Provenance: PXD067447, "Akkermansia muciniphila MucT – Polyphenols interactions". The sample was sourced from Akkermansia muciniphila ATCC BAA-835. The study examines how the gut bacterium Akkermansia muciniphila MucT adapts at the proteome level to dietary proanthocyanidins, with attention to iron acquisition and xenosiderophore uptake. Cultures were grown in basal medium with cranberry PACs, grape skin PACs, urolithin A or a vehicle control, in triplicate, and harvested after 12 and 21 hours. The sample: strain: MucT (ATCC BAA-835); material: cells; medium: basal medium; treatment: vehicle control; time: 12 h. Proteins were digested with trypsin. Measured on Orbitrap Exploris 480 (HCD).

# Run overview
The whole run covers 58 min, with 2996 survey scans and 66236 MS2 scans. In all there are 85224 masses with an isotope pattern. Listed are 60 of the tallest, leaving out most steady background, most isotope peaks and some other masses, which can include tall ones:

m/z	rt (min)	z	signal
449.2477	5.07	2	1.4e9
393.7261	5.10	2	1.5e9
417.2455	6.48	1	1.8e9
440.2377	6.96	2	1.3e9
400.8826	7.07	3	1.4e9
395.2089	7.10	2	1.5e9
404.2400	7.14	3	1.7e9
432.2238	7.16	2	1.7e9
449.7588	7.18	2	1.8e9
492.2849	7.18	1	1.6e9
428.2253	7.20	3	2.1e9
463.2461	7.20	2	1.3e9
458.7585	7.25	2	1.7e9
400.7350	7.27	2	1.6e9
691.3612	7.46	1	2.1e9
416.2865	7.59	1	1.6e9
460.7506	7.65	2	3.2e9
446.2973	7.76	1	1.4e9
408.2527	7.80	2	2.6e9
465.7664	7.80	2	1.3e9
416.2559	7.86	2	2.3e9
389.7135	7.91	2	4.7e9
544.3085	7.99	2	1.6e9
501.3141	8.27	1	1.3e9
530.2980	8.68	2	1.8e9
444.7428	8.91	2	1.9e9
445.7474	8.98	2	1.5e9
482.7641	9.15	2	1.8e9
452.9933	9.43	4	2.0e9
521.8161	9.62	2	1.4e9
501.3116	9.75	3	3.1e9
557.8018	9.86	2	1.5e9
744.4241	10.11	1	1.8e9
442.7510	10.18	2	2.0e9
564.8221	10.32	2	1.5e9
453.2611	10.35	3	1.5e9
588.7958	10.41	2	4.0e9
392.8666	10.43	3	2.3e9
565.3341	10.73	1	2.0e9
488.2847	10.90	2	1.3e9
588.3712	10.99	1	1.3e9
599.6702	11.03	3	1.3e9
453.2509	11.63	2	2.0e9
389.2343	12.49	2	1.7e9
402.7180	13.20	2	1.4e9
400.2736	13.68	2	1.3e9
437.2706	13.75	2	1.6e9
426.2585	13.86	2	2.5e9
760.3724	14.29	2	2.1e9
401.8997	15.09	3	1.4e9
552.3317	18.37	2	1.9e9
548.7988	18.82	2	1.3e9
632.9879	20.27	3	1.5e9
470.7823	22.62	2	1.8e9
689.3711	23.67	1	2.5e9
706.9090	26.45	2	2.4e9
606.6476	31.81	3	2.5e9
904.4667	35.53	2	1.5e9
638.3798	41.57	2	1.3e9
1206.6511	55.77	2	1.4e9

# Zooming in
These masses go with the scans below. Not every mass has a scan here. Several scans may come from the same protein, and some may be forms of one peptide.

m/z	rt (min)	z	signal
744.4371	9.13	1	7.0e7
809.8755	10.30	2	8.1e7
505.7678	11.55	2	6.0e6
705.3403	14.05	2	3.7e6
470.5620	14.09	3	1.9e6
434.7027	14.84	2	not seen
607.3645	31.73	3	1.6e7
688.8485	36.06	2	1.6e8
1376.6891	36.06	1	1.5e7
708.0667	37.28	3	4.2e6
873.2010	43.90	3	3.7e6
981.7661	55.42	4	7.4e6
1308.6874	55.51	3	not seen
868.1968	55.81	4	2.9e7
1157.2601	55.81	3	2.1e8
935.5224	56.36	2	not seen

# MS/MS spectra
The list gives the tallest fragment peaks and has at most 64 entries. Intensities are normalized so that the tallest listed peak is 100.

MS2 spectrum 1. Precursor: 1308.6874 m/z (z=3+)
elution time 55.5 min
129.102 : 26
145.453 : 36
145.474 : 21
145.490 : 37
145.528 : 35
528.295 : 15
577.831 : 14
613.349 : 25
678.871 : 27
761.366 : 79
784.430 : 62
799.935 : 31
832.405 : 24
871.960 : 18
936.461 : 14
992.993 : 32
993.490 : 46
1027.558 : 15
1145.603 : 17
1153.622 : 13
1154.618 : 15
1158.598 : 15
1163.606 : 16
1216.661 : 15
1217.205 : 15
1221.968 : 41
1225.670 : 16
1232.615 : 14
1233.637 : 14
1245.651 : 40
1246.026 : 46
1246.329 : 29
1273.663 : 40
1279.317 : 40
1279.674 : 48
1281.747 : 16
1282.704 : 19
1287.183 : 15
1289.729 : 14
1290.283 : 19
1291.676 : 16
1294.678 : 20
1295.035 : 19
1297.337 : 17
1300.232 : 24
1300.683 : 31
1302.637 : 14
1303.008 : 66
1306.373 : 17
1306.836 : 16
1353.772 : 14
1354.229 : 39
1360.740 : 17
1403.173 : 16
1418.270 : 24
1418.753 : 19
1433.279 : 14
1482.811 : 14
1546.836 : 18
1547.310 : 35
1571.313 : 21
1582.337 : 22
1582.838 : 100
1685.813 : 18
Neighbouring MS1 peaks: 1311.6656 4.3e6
Peak labels: 761.366 = y(8)+; 1303.008 = p-NH3+++; 784.430 = b(7)+; 993.490 = y(19)++ M+1; 992.993 = y(19)++; 799.935 = b(15)++; 678.871 = b(13)++; 613.349 = b(12)++; 832.405 = y(9)+; 1582.337 = b(29)++; 1546.836 = b(28)++; 1163.606 = y(22)++; 528.295 = b(10)++; 936.461 = y(18)++; 577.831 = b(11)++
Plausible peptides:
* LGQRLTDSALVAMIEIIDLPREAAEKEEAPATTEATA: 90%

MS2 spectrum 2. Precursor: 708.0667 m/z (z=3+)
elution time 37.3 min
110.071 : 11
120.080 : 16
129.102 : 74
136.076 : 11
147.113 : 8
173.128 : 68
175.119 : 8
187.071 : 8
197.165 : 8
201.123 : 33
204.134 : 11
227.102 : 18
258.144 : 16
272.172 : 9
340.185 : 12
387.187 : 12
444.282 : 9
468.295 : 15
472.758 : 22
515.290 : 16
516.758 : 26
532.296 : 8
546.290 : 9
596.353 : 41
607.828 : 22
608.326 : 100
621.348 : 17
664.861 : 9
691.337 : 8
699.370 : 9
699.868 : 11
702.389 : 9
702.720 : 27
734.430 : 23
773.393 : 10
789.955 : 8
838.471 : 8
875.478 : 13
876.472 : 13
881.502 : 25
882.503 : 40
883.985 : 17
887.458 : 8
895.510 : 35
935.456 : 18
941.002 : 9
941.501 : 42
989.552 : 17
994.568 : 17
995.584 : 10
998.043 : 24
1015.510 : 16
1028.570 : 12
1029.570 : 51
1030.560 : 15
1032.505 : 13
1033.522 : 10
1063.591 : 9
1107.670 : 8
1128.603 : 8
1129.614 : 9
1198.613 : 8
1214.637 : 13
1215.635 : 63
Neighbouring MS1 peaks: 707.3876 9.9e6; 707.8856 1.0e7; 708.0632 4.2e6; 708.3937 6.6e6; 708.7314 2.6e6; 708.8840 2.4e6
Peak labels: 596.353 = y(6)+; 895.510 = y(9)+; 994.568 = y(10)+; 1015.510 = b(9)+; 468.295 = y(4)+; 876.472 = b(17)++; 340.185 = b(3)-NH3+; 699.868 = b(13)++; 773.393 = b(7)+; 702.389 = p-NH3+++; 1129.614 = b(10)+ M+1; 272.172 = y(2)+; 941.002 = y(18)++; 175.119 = y(1)+; 1107.670 = y(11)+; 1128.603 = b(10)+
Plausible peptides:
* KLDGMDILELVGNKGAPVPR: 90%
Likely co-fragmented peptide: SLGEFFLNRFGK, 2+, precursor 707.88. Ions: 147.113 = y(1)+; 201.123 = b(2)+; 204.134 = y(2)+; 258.144 = b(3)+; 387.187 = b(4)+; 621.348 = y(5)+; 734.430 = y(6)+; 881.502 = y(7)+; 1028.570 = y(8)+; 1214.637 = y(10)+

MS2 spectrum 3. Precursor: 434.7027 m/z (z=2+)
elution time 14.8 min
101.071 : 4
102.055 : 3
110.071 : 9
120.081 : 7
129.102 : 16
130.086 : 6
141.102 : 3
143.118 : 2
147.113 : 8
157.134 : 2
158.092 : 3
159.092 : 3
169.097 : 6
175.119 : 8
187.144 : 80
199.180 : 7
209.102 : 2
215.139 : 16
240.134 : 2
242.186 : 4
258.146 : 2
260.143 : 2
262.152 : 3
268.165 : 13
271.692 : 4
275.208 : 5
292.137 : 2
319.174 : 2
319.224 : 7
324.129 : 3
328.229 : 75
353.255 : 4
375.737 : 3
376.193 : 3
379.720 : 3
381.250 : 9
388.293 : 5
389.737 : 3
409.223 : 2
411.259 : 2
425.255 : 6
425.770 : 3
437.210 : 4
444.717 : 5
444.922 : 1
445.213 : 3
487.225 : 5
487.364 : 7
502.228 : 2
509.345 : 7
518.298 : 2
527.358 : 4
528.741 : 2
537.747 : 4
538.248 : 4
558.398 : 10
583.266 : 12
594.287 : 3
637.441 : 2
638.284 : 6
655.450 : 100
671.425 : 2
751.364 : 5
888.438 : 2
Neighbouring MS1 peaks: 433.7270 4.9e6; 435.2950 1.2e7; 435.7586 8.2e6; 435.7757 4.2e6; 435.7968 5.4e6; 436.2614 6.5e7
Peak labels: 583.266 = y(4)+; 175.119 = y(1)+; 120.081 = immonium F; 102.055 = a(1)+; 262.152 = y(2)+; 158.092 = y(1)-NH3+; 292.137 = y(4)++; 258.146 = a(3)+
Plausible peptides:
* EGVFC[Propionamide]SR: 30%

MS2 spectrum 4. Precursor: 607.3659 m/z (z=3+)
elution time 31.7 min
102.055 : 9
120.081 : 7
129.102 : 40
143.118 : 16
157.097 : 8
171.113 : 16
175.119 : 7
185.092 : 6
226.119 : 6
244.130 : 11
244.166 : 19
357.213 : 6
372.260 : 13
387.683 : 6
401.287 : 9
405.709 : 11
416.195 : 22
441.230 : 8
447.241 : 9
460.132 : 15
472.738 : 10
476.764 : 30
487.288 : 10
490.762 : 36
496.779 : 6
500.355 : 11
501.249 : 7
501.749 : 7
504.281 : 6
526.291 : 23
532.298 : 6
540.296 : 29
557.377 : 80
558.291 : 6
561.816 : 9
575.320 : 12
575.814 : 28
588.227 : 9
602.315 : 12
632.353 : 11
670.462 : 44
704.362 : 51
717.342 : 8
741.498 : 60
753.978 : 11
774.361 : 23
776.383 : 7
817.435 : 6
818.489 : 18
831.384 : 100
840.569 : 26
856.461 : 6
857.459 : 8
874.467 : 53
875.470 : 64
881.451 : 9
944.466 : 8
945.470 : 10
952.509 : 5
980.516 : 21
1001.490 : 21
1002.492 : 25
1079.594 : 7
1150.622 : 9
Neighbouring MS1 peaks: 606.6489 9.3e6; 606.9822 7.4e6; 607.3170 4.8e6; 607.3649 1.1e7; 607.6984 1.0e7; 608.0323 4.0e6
Peak labels: 557.377 = y(5)+; 741.498 = y(7)+; 670.462 = y(6)+; 490.762 = b(9)++; 540.296 = b(10)++; 575.814 = b(11)++; 840.569 = y(8)+; 980.516 = b(9)+; 632.353 = b(12)++; 753.978 = y(14)++; 405.709 = b(7)++; 500.355 = y(4)+; 1150.622 = b(11)+; 102.055 = immonium E; 881.451 = b(8)+; 401.287 = y(3)+; 441.230 = b(8)++; 157.097 = a(2)+; 175.119 = y(1)+; 1079.594 = b(10)+; 185.092 = b(2)+
Plausible peptides:
* SPEKRPDAVVALGVILR: 99%
Likely co-fragmented peptide: KDIFAELGLGGDDDKPK, 3+, precursor 606.65. Ions: 244.130 = b(2)+; 244.166 = y(2)+; 357.213 = b(3)+; 372.260 = y(3)+; 487.288 = y(4)+; 504.281 = b(4)+; 575.320 = b(5)+; 602.315 = y(5)+; 704.362 = b(6)+; 717.342 = y(6)+; 774.361 = y(7)+; 831.384 = y(8)+; 874.467 = b(8)+; 944.466 = y(9)+; 1001.490 = y(10)+

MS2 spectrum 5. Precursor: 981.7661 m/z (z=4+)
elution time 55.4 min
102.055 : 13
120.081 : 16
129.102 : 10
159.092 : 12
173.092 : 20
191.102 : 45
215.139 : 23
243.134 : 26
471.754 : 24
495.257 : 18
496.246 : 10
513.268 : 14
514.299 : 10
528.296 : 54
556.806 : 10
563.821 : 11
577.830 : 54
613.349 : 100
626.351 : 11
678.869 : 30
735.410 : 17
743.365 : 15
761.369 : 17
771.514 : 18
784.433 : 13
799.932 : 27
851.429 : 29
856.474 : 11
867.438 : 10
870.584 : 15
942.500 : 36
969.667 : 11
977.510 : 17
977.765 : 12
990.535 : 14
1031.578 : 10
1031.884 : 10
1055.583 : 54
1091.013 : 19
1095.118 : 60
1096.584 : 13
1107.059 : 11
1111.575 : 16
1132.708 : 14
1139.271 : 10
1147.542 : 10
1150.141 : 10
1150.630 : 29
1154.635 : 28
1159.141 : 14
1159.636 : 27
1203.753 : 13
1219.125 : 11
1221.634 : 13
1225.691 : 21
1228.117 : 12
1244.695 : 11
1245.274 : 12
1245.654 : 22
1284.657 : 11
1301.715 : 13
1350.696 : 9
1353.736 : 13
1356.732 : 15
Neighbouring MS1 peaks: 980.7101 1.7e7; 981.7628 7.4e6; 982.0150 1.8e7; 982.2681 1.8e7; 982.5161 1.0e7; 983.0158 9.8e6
The same neutral mass as scan 1, at another charge and at about the same time. Recurring here: scan 1's b(7)+, b(10)++, b(11)++, b(12)++, b(13)++, b(15)++ and y(8)+.
Peak labels: 613.349 = b(12)++; 528.296 = b(10)++; 1055.583 = b(10)+; 577.830 = b(11)++; 191.102 = y(2)+; 942.500 = b(9)+; 678.869 = b(13)++; 799.932 = b(15)++; 471.754 = b(9)++; 215.139 = LT internal; 1225.691 = b(12)+; 173.092 = y(2)-H2O+; 761.369 = y(8)+; 977.510 = p-NH3++++; 735.410 = b(14)++; 743.365 = y(8)-H2O+; 1356.732 = b(13)+; 1221.634 = b(34)+++; 784.433 = b(7)+; 102.055 = immonium E; 1353.736 = b(25)++; 977.765 = p-NH3++++ M+1; 1228.117 = y(23)++; 1284.657 = y(24)++; 856.474 = b(16)++; 1107.059 = y(21)++
Plausible peptides:
* LGQRLTDSALVAMIEIIDLPREAAEKEEAPATTEATA: 90%
Likely co-fragmented peptide: EIVNGIQPIAFENAGWAYVVGAAIAIKK, 3+, precursor 981.55. Ions: 243.134 = b(2)+; 513.268 = b(5)+; 626.351 = b(6)+; 771.514 = y(8)+; 1132.708 = y(11)+; 1203.753 = y(12)+

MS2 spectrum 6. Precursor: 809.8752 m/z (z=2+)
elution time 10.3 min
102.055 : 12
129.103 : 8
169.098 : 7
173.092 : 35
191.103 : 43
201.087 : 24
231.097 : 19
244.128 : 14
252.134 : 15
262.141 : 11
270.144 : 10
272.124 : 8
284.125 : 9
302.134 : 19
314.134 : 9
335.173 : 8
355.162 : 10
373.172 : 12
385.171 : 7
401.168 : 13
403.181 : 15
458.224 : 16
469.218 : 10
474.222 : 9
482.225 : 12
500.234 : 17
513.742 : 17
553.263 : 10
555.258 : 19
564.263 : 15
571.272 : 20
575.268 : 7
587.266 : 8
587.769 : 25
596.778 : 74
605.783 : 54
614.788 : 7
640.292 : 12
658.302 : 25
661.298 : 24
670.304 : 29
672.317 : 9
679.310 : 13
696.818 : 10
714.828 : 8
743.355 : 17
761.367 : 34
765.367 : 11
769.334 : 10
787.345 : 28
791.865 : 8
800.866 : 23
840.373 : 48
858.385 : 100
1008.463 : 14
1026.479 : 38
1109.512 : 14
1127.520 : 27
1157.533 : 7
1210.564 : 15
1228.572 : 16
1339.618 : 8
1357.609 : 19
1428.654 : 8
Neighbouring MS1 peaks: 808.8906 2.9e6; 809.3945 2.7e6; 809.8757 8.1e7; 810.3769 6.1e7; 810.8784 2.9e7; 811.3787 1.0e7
Peak labels: 858.385 = b(8)+; 605.783 = b(12)-H2O++; 840.373 = b(8)-H2O+; 191.103 = y(2)+; 1026.479 = b(10)+; 173.092 = a(2)+; 761.367 = y(8)+; 670.304 = b(13)-H2O++; 787.345 = b(7)+; 1127.520 = b(11)+; 658.302 = b(6)+; 201.087 = b(2)+; 800.866 = p-H2O++; 571.272 = PATTEA internal; 302.134 = TEA internal; 555.258 = b(11)-H2O++; 231.097 = TE internal; 1357.609 = b(13)+; 500.234 = PATTE internal; 743.355 = y(8)-H2O+; 513.742 = b(10)++; 1228.572 = b(12)+; 458.224 = AEKE internal; 403.181 = ATTE internal; 1210.564 = b(12)-H2O+; 252.134 = PAT-H2O internal; 564.263 = b(11)++; 244.128 = a(3)+; 1109.512 = b(11)-H2O+; 1008.463 = b(10)-H2O+; 401.168 = b(4)+; 679.310 = b(13)++; 640.292 = b(6)-H2O+; 102.055 = a(1)+; 373.172 = y(4)-H2O+; 262.141 = y(3)+; 270.144 = PAT internal; 769.334 = b(7)-H2O+; 469.218 = b(9)-H2O++; 284.125 = TEA-H2O internal; 474.222 = y(5)-H2O+; 272.124 = b(3)+; 1339.618 = b(13)-H2O+; 1428.654 = b(14)+; 714.828 = b(14)++; 575.268 = y(6)-H2O+; 614.788 = b(12)++; 169.098 = AP internal
Plausible peptides:
* EAAEKEEAPATTEATA: 99%

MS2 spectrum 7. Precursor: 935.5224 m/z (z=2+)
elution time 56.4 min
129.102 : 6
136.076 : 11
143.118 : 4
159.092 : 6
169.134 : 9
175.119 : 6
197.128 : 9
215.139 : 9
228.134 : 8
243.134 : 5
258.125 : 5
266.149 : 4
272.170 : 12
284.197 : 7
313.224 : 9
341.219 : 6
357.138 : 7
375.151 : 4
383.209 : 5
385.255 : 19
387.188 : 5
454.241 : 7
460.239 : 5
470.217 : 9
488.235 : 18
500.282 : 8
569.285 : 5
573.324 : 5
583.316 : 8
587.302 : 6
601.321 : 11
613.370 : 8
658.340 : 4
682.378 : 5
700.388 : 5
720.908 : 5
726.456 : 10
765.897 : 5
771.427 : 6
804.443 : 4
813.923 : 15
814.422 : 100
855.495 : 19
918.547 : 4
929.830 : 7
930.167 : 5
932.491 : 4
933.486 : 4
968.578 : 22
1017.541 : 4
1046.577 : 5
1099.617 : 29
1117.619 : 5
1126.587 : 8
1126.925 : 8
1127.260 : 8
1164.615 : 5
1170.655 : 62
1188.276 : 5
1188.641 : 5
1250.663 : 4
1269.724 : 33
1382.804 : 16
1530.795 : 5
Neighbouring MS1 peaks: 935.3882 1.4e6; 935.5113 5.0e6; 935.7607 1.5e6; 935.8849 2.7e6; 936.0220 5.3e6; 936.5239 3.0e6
Peak labels: 1170.655 = y(10)+; 1269.724 = y(11)+; 1099.617 = y(9)+; 968.578 = y(8)+; 855.495 = y(7)+; 385.255 = y(3)+; 488.235 = b(5)+; 1382.804 = y(12)+; 272.170 = y(2)+; 601.321 = b(6)+; 726.456 = y(6)+; 215.139 = b(2)+; 197.128 = b(2)-H2O+; 500.282 = y(4)+; 1126.587 = b(11)-H2O+; 613.370 = y(5)+; 284.197 = ALV internal; 771.427 = b(8)+; 175.119 = y(1)+; 682.378 = b(7)-H2O+; 243.134 = IE internal; 460.239 = a(5)+; 573.324 = a(6)+; 700.388 = b(7)+; 387.188 = DSAL internal; 375.151 = TDSA internal
Plausible peptides:
* LTDSALVAMIEIIDLPR: 99%

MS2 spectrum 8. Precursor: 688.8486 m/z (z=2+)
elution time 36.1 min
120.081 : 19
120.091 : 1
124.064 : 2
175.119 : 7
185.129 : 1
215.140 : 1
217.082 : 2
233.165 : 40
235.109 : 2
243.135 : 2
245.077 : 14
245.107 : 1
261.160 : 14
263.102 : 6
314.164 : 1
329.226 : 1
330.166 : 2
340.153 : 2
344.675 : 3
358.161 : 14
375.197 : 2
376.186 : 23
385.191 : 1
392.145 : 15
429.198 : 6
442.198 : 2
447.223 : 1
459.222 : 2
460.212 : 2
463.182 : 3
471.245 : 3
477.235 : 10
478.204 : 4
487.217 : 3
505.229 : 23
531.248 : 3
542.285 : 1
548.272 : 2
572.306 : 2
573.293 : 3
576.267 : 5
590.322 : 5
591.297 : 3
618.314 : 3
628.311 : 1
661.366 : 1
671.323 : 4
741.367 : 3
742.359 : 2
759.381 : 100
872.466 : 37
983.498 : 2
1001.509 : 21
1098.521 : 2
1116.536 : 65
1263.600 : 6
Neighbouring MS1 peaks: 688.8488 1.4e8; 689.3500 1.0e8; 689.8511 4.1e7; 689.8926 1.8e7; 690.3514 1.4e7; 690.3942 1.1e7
Peak labels: 759.381 = y(7)+; 1116.536 = y(10)+; 233.165 = a(2)+; 872.466 = y(8)+; 505.229 = b(4)+; 376.186 = b(3)+; 1001.509 = y(9)+; 120.081 = immonium F; 392.145 = FDE internal; 245.077 = DE internal; 261.160 = b(2)+; 358.161 = DEI internal; 477.235 = a(4)+; 175.119 = y(1)+; 1263.600 = y(11)+; 429.198 = DEIA internal; 263.102 = FD internal; 590.322 = a(5)+; 671.323 = y(6)-NH3+; 478.204 = y(4)+; 344.675 = y(6)++; 487.217 = b(4)-H2O+; 618.314 = b(5)+; 741.367 = y(7)-H2O+; 591.297 = y(5)+; 243.135 = EI internal; 742.359 = y(7)-NH3+; 983.498 = y(9)-H2O+; 217.082 = DE-CO internal; 1098.521 = y(10)-H2O+; 375.197 = y(3)+; 235.109 = FD-CO internal; 340.153 = DEI-H2O internal; 385.191 = APLC internal; 185.129 = IA internal; 215.140 = EI-CO internal
Plausible peptides:
* LFDEIAPLCAER: 99%

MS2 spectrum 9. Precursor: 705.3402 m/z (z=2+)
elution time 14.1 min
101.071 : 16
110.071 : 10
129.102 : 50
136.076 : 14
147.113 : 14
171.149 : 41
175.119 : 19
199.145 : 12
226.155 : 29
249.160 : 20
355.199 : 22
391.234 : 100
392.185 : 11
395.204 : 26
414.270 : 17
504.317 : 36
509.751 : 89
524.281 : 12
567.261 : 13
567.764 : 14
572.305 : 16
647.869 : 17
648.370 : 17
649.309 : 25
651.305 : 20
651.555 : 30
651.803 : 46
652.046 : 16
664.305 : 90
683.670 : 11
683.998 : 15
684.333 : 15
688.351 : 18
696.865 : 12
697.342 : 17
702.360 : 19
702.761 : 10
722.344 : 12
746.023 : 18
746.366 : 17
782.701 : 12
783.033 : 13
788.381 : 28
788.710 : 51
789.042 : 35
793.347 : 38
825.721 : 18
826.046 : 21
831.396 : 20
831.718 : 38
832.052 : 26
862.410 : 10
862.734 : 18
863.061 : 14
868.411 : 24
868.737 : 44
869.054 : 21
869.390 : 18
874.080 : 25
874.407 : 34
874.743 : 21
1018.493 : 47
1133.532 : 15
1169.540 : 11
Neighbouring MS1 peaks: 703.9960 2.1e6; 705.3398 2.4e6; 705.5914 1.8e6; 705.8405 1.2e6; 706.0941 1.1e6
Peak labels: 664.305 = y(6)+; 509.751 = y(9)++; 1018.493 = y(9)+; 793.347 = y(7)+; 395.204 = y(3)+; 355.199 = PKE internal; 249.160 = a(2)+; 175.119 = y(1)+; 746.366 = b(6)+; 1133.532 = y(10)+; 136.076 = immonium Y; 392.185 = b(3)+
Plausible peptides:
* IYDPKEPGDGYR: 99%

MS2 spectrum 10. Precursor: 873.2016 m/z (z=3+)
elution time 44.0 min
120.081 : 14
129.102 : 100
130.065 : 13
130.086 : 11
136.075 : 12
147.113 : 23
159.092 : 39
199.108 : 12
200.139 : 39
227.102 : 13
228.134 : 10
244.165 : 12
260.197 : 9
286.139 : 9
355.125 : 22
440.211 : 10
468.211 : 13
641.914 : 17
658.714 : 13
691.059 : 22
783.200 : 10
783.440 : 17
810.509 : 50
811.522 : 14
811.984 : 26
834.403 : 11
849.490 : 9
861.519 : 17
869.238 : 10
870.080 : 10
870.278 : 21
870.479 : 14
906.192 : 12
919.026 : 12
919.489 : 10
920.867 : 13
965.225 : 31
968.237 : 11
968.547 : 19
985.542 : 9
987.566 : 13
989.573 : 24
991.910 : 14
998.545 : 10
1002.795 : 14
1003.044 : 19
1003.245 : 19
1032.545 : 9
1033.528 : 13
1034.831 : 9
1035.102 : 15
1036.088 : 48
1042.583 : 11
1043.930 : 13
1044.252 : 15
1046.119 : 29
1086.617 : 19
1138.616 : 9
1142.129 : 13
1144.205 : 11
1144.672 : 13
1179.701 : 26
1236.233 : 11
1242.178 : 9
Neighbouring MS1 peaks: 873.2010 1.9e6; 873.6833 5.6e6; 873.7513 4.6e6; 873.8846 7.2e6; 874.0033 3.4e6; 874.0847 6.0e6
Peak labels: 129.102 = y(1)-H2O+; 1046.119 = b(19)++; 1179.701 = b(22)++; 989.573 = b(18)++; 147.113 = y(1)+; 120.081 = immonium F; 1236.233 = b(23)++; 130.086 = y(1)-NH3+; 260.197 = y(2)+
Plausible peptides:
* TVLPSVRLEIIRVPGAFEIPVAIK: 60%

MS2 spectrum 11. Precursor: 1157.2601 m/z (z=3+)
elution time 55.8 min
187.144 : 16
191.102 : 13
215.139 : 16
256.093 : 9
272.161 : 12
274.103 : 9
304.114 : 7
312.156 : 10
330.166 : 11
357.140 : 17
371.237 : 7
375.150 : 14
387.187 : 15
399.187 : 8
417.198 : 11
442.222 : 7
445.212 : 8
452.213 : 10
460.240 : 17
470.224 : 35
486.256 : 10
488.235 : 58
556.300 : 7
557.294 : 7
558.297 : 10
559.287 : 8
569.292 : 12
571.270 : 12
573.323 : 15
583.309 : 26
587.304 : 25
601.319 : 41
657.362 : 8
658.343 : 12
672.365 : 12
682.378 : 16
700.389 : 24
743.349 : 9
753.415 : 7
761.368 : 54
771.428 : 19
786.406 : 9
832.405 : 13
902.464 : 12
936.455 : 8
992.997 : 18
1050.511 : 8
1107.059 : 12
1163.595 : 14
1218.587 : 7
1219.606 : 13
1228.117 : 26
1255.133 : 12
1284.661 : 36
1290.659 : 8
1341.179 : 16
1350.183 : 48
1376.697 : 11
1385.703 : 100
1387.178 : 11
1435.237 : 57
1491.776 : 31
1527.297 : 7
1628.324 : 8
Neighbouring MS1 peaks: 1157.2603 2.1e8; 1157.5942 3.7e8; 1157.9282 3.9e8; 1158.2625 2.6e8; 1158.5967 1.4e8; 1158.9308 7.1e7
Compared with scan 5, the neutral mass is about 454.28 Da lighter. Shared peaks include that scan's y(2)+, y(8)+, y(21)++, y(23)++ and y(24)++. Shifted by that mass: that scan's b(9)+ to 488.235 (b(5)+ here), b(10)+ to 601.319 (b(6)+ here), b(12)+ to 771.428 (b(8)+ here), b(13)+ to 902.464 (b(9)+ here).
Peak labels: 1385.703 = y(26)++; 488.235 = b(5)+; 1435.237 = y(27)++; 761.368 = y(8)+; 1350.183 = y(25)++; 601.319 = b(6)+; 1284.661 = y(24)++; 470.224 = b(5)-H2O+; 1491.776 = y(28)++; 583.309 = b(6)-H2O+; 1228.117 = y(23)++; 700.389 = b(7)+; 771.428 = b(8)+; 992.997 = y(19)++; 460.240 = a(5)+; 682.378 = b(7)-H2O+; 215.139 = b(2)+; 187.144 = a(2)+; 1341.179 = y(25)-H2O++; 387.187 = EKE internal; 573.323 = a(6)+; 375.150 = TDSA internal; 1163.595 = y(22)++; 832.405 = y(9)+; 191.102 = y(2)+; 1219.606 = y(23)-NH3++; 272.161 = SAL internal; 902.464 = b(9)+; 1107.059 = y(21)++; 571.270 = PATTEA internal; 1376.697 = y(26)-H2O++; 417.198 = b(4)+; 330.166 = b(3)+; 312.156 = b(3)-H2O+; 256.093 = DSA-H2O internal; 274.103 = DSA internal; 1628.324 = y(31)++; 1050.511 = y(20)++; 445.212 = AMIE internal; 399.187 = b(4)-H2O+; 936.455 = y(18)++; 753.415 = b(8)-H2O+; 1527.297 = y(29)++; 1218.587 = y(12)+; 304.114 = TDS internal
Plausible peptides:
* LTDSALVAMIEIIDLPREAAEKEEAPATTEATA: 99%

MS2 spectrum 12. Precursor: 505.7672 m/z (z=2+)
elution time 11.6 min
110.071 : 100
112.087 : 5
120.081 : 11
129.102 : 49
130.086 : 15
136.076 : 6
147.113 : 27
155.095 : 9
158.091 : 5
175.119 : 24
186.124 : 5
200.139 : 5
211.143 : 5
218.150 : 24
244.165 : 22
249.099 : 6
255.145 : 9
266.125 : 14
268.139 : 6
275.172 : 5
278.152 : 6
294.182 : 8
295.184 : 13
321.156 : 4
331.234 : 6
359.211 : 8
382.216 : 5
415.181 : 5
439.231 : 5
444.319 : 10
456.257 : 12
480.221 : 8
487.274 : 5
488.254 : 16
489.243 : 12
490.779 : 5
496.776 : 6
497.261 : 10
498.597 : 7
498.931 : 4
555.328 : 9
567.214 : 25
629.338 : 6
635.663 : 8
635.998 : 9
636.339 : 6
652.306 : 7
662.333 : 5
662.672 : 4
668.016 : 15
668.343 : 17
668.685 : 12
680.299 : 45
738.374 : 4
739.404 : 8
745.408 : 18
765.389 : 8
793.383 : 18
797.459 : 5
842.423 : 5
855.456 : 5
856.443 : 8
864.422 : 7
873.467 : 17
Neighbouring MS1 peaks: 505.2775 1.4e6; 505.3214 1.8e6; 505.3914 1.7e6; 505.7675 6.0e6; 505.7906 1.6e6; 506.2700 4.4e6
Peak labels: 110.071 = immonium H; 129.102 = y(1)-H2O+; 680.299 = b(6)+; 147.113 = y(1)+; 567.214 = b(5)+; 218.150 = y(2)+; 793.383 = b(7)+; 745.408 = y(7)+; 873.467 = y(8)+; 130.086 = y(1)-NH3+; 266.125 = b(2)+; 444.319 = y(4)+; 856.443 = y(8)-NH3+; 765.389 = a(7)+; 652.306 = a(6)+; 864.422 = b(8)+; 249.099 = b(2)-NH3+; 331.234 = y(3)+; 200.139 = y(2)-H2O+; 855.456 = y(8)-H2O+; 415.181 = DADL internal
Plausible peptides:
* HQDADLLAK: 99%

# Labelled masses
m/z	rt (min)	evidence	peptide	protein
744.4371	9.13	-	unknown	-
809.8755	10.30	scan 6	EAAEKEEAPATTEATA	rplQ
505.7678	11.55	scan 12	HQDADLLAK	Sulfatase (B2URC2)
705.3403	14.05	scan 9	IYDPKEPGDGYR	DUF488 domain-containing protein (B2ULP0)
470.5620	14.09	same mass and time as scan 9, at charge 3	IYDPKEPGDGYR	DUF488 domain-containing protein (B2ULP0)
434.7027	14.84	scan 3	EGVFC[Propionamide]SR (only a guess)	Sulfatase (B2URC2), if the peptide is right
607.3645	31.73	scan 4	SPEKRPDAVVALGVILR	ribH
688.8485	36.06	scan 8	LFDEIAPLCAER	rplQ
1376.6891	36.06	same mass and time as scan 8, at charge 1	LFDEIAPLCAER	rplQ
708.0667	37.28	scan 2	KLDGMDILELVGNKGAPVPR	Sulfatase (B2URC2)
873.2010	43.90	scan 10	TVLPSVRLEIIRVPGAFEIPVAIK (uncertain)	ribH, if the peptide is right
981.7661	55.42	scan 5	LGQRLTDSALVAMIEIIDLPREAAEKEEAPATTEATA	rplQ
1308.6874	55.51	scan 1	LGQRLTDSALVAMIEIIDLPREAAEKEEAPATTEATA	rplQ
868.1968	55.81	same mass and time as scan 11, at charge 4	LTDSALVAMIEIIDLPREAAEKEEAPATTEATA	rplQ
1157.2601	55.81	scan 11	LTDSALVAMIEIIDLPREAAEKEEAPATTEATA	rplQ
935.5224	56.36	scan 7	LTDSALVAMIEIIDLPR	rplQ

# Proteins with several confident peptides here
- Scans 1, 5, 6, 7, 8 and 11: 5 peptides of Large ribosomal subunit protein bL17 (rplQ, B2UL54). These scans cover residues 79-90 and 100-136 of its 136 residues.
- Scans 2 and 12: 2 peptides of Sulfatase (Amuc_1182, B2URC2). These scans cover residues 353-372 and 419-427 of its 465 residues. Scan 3 may belong here too.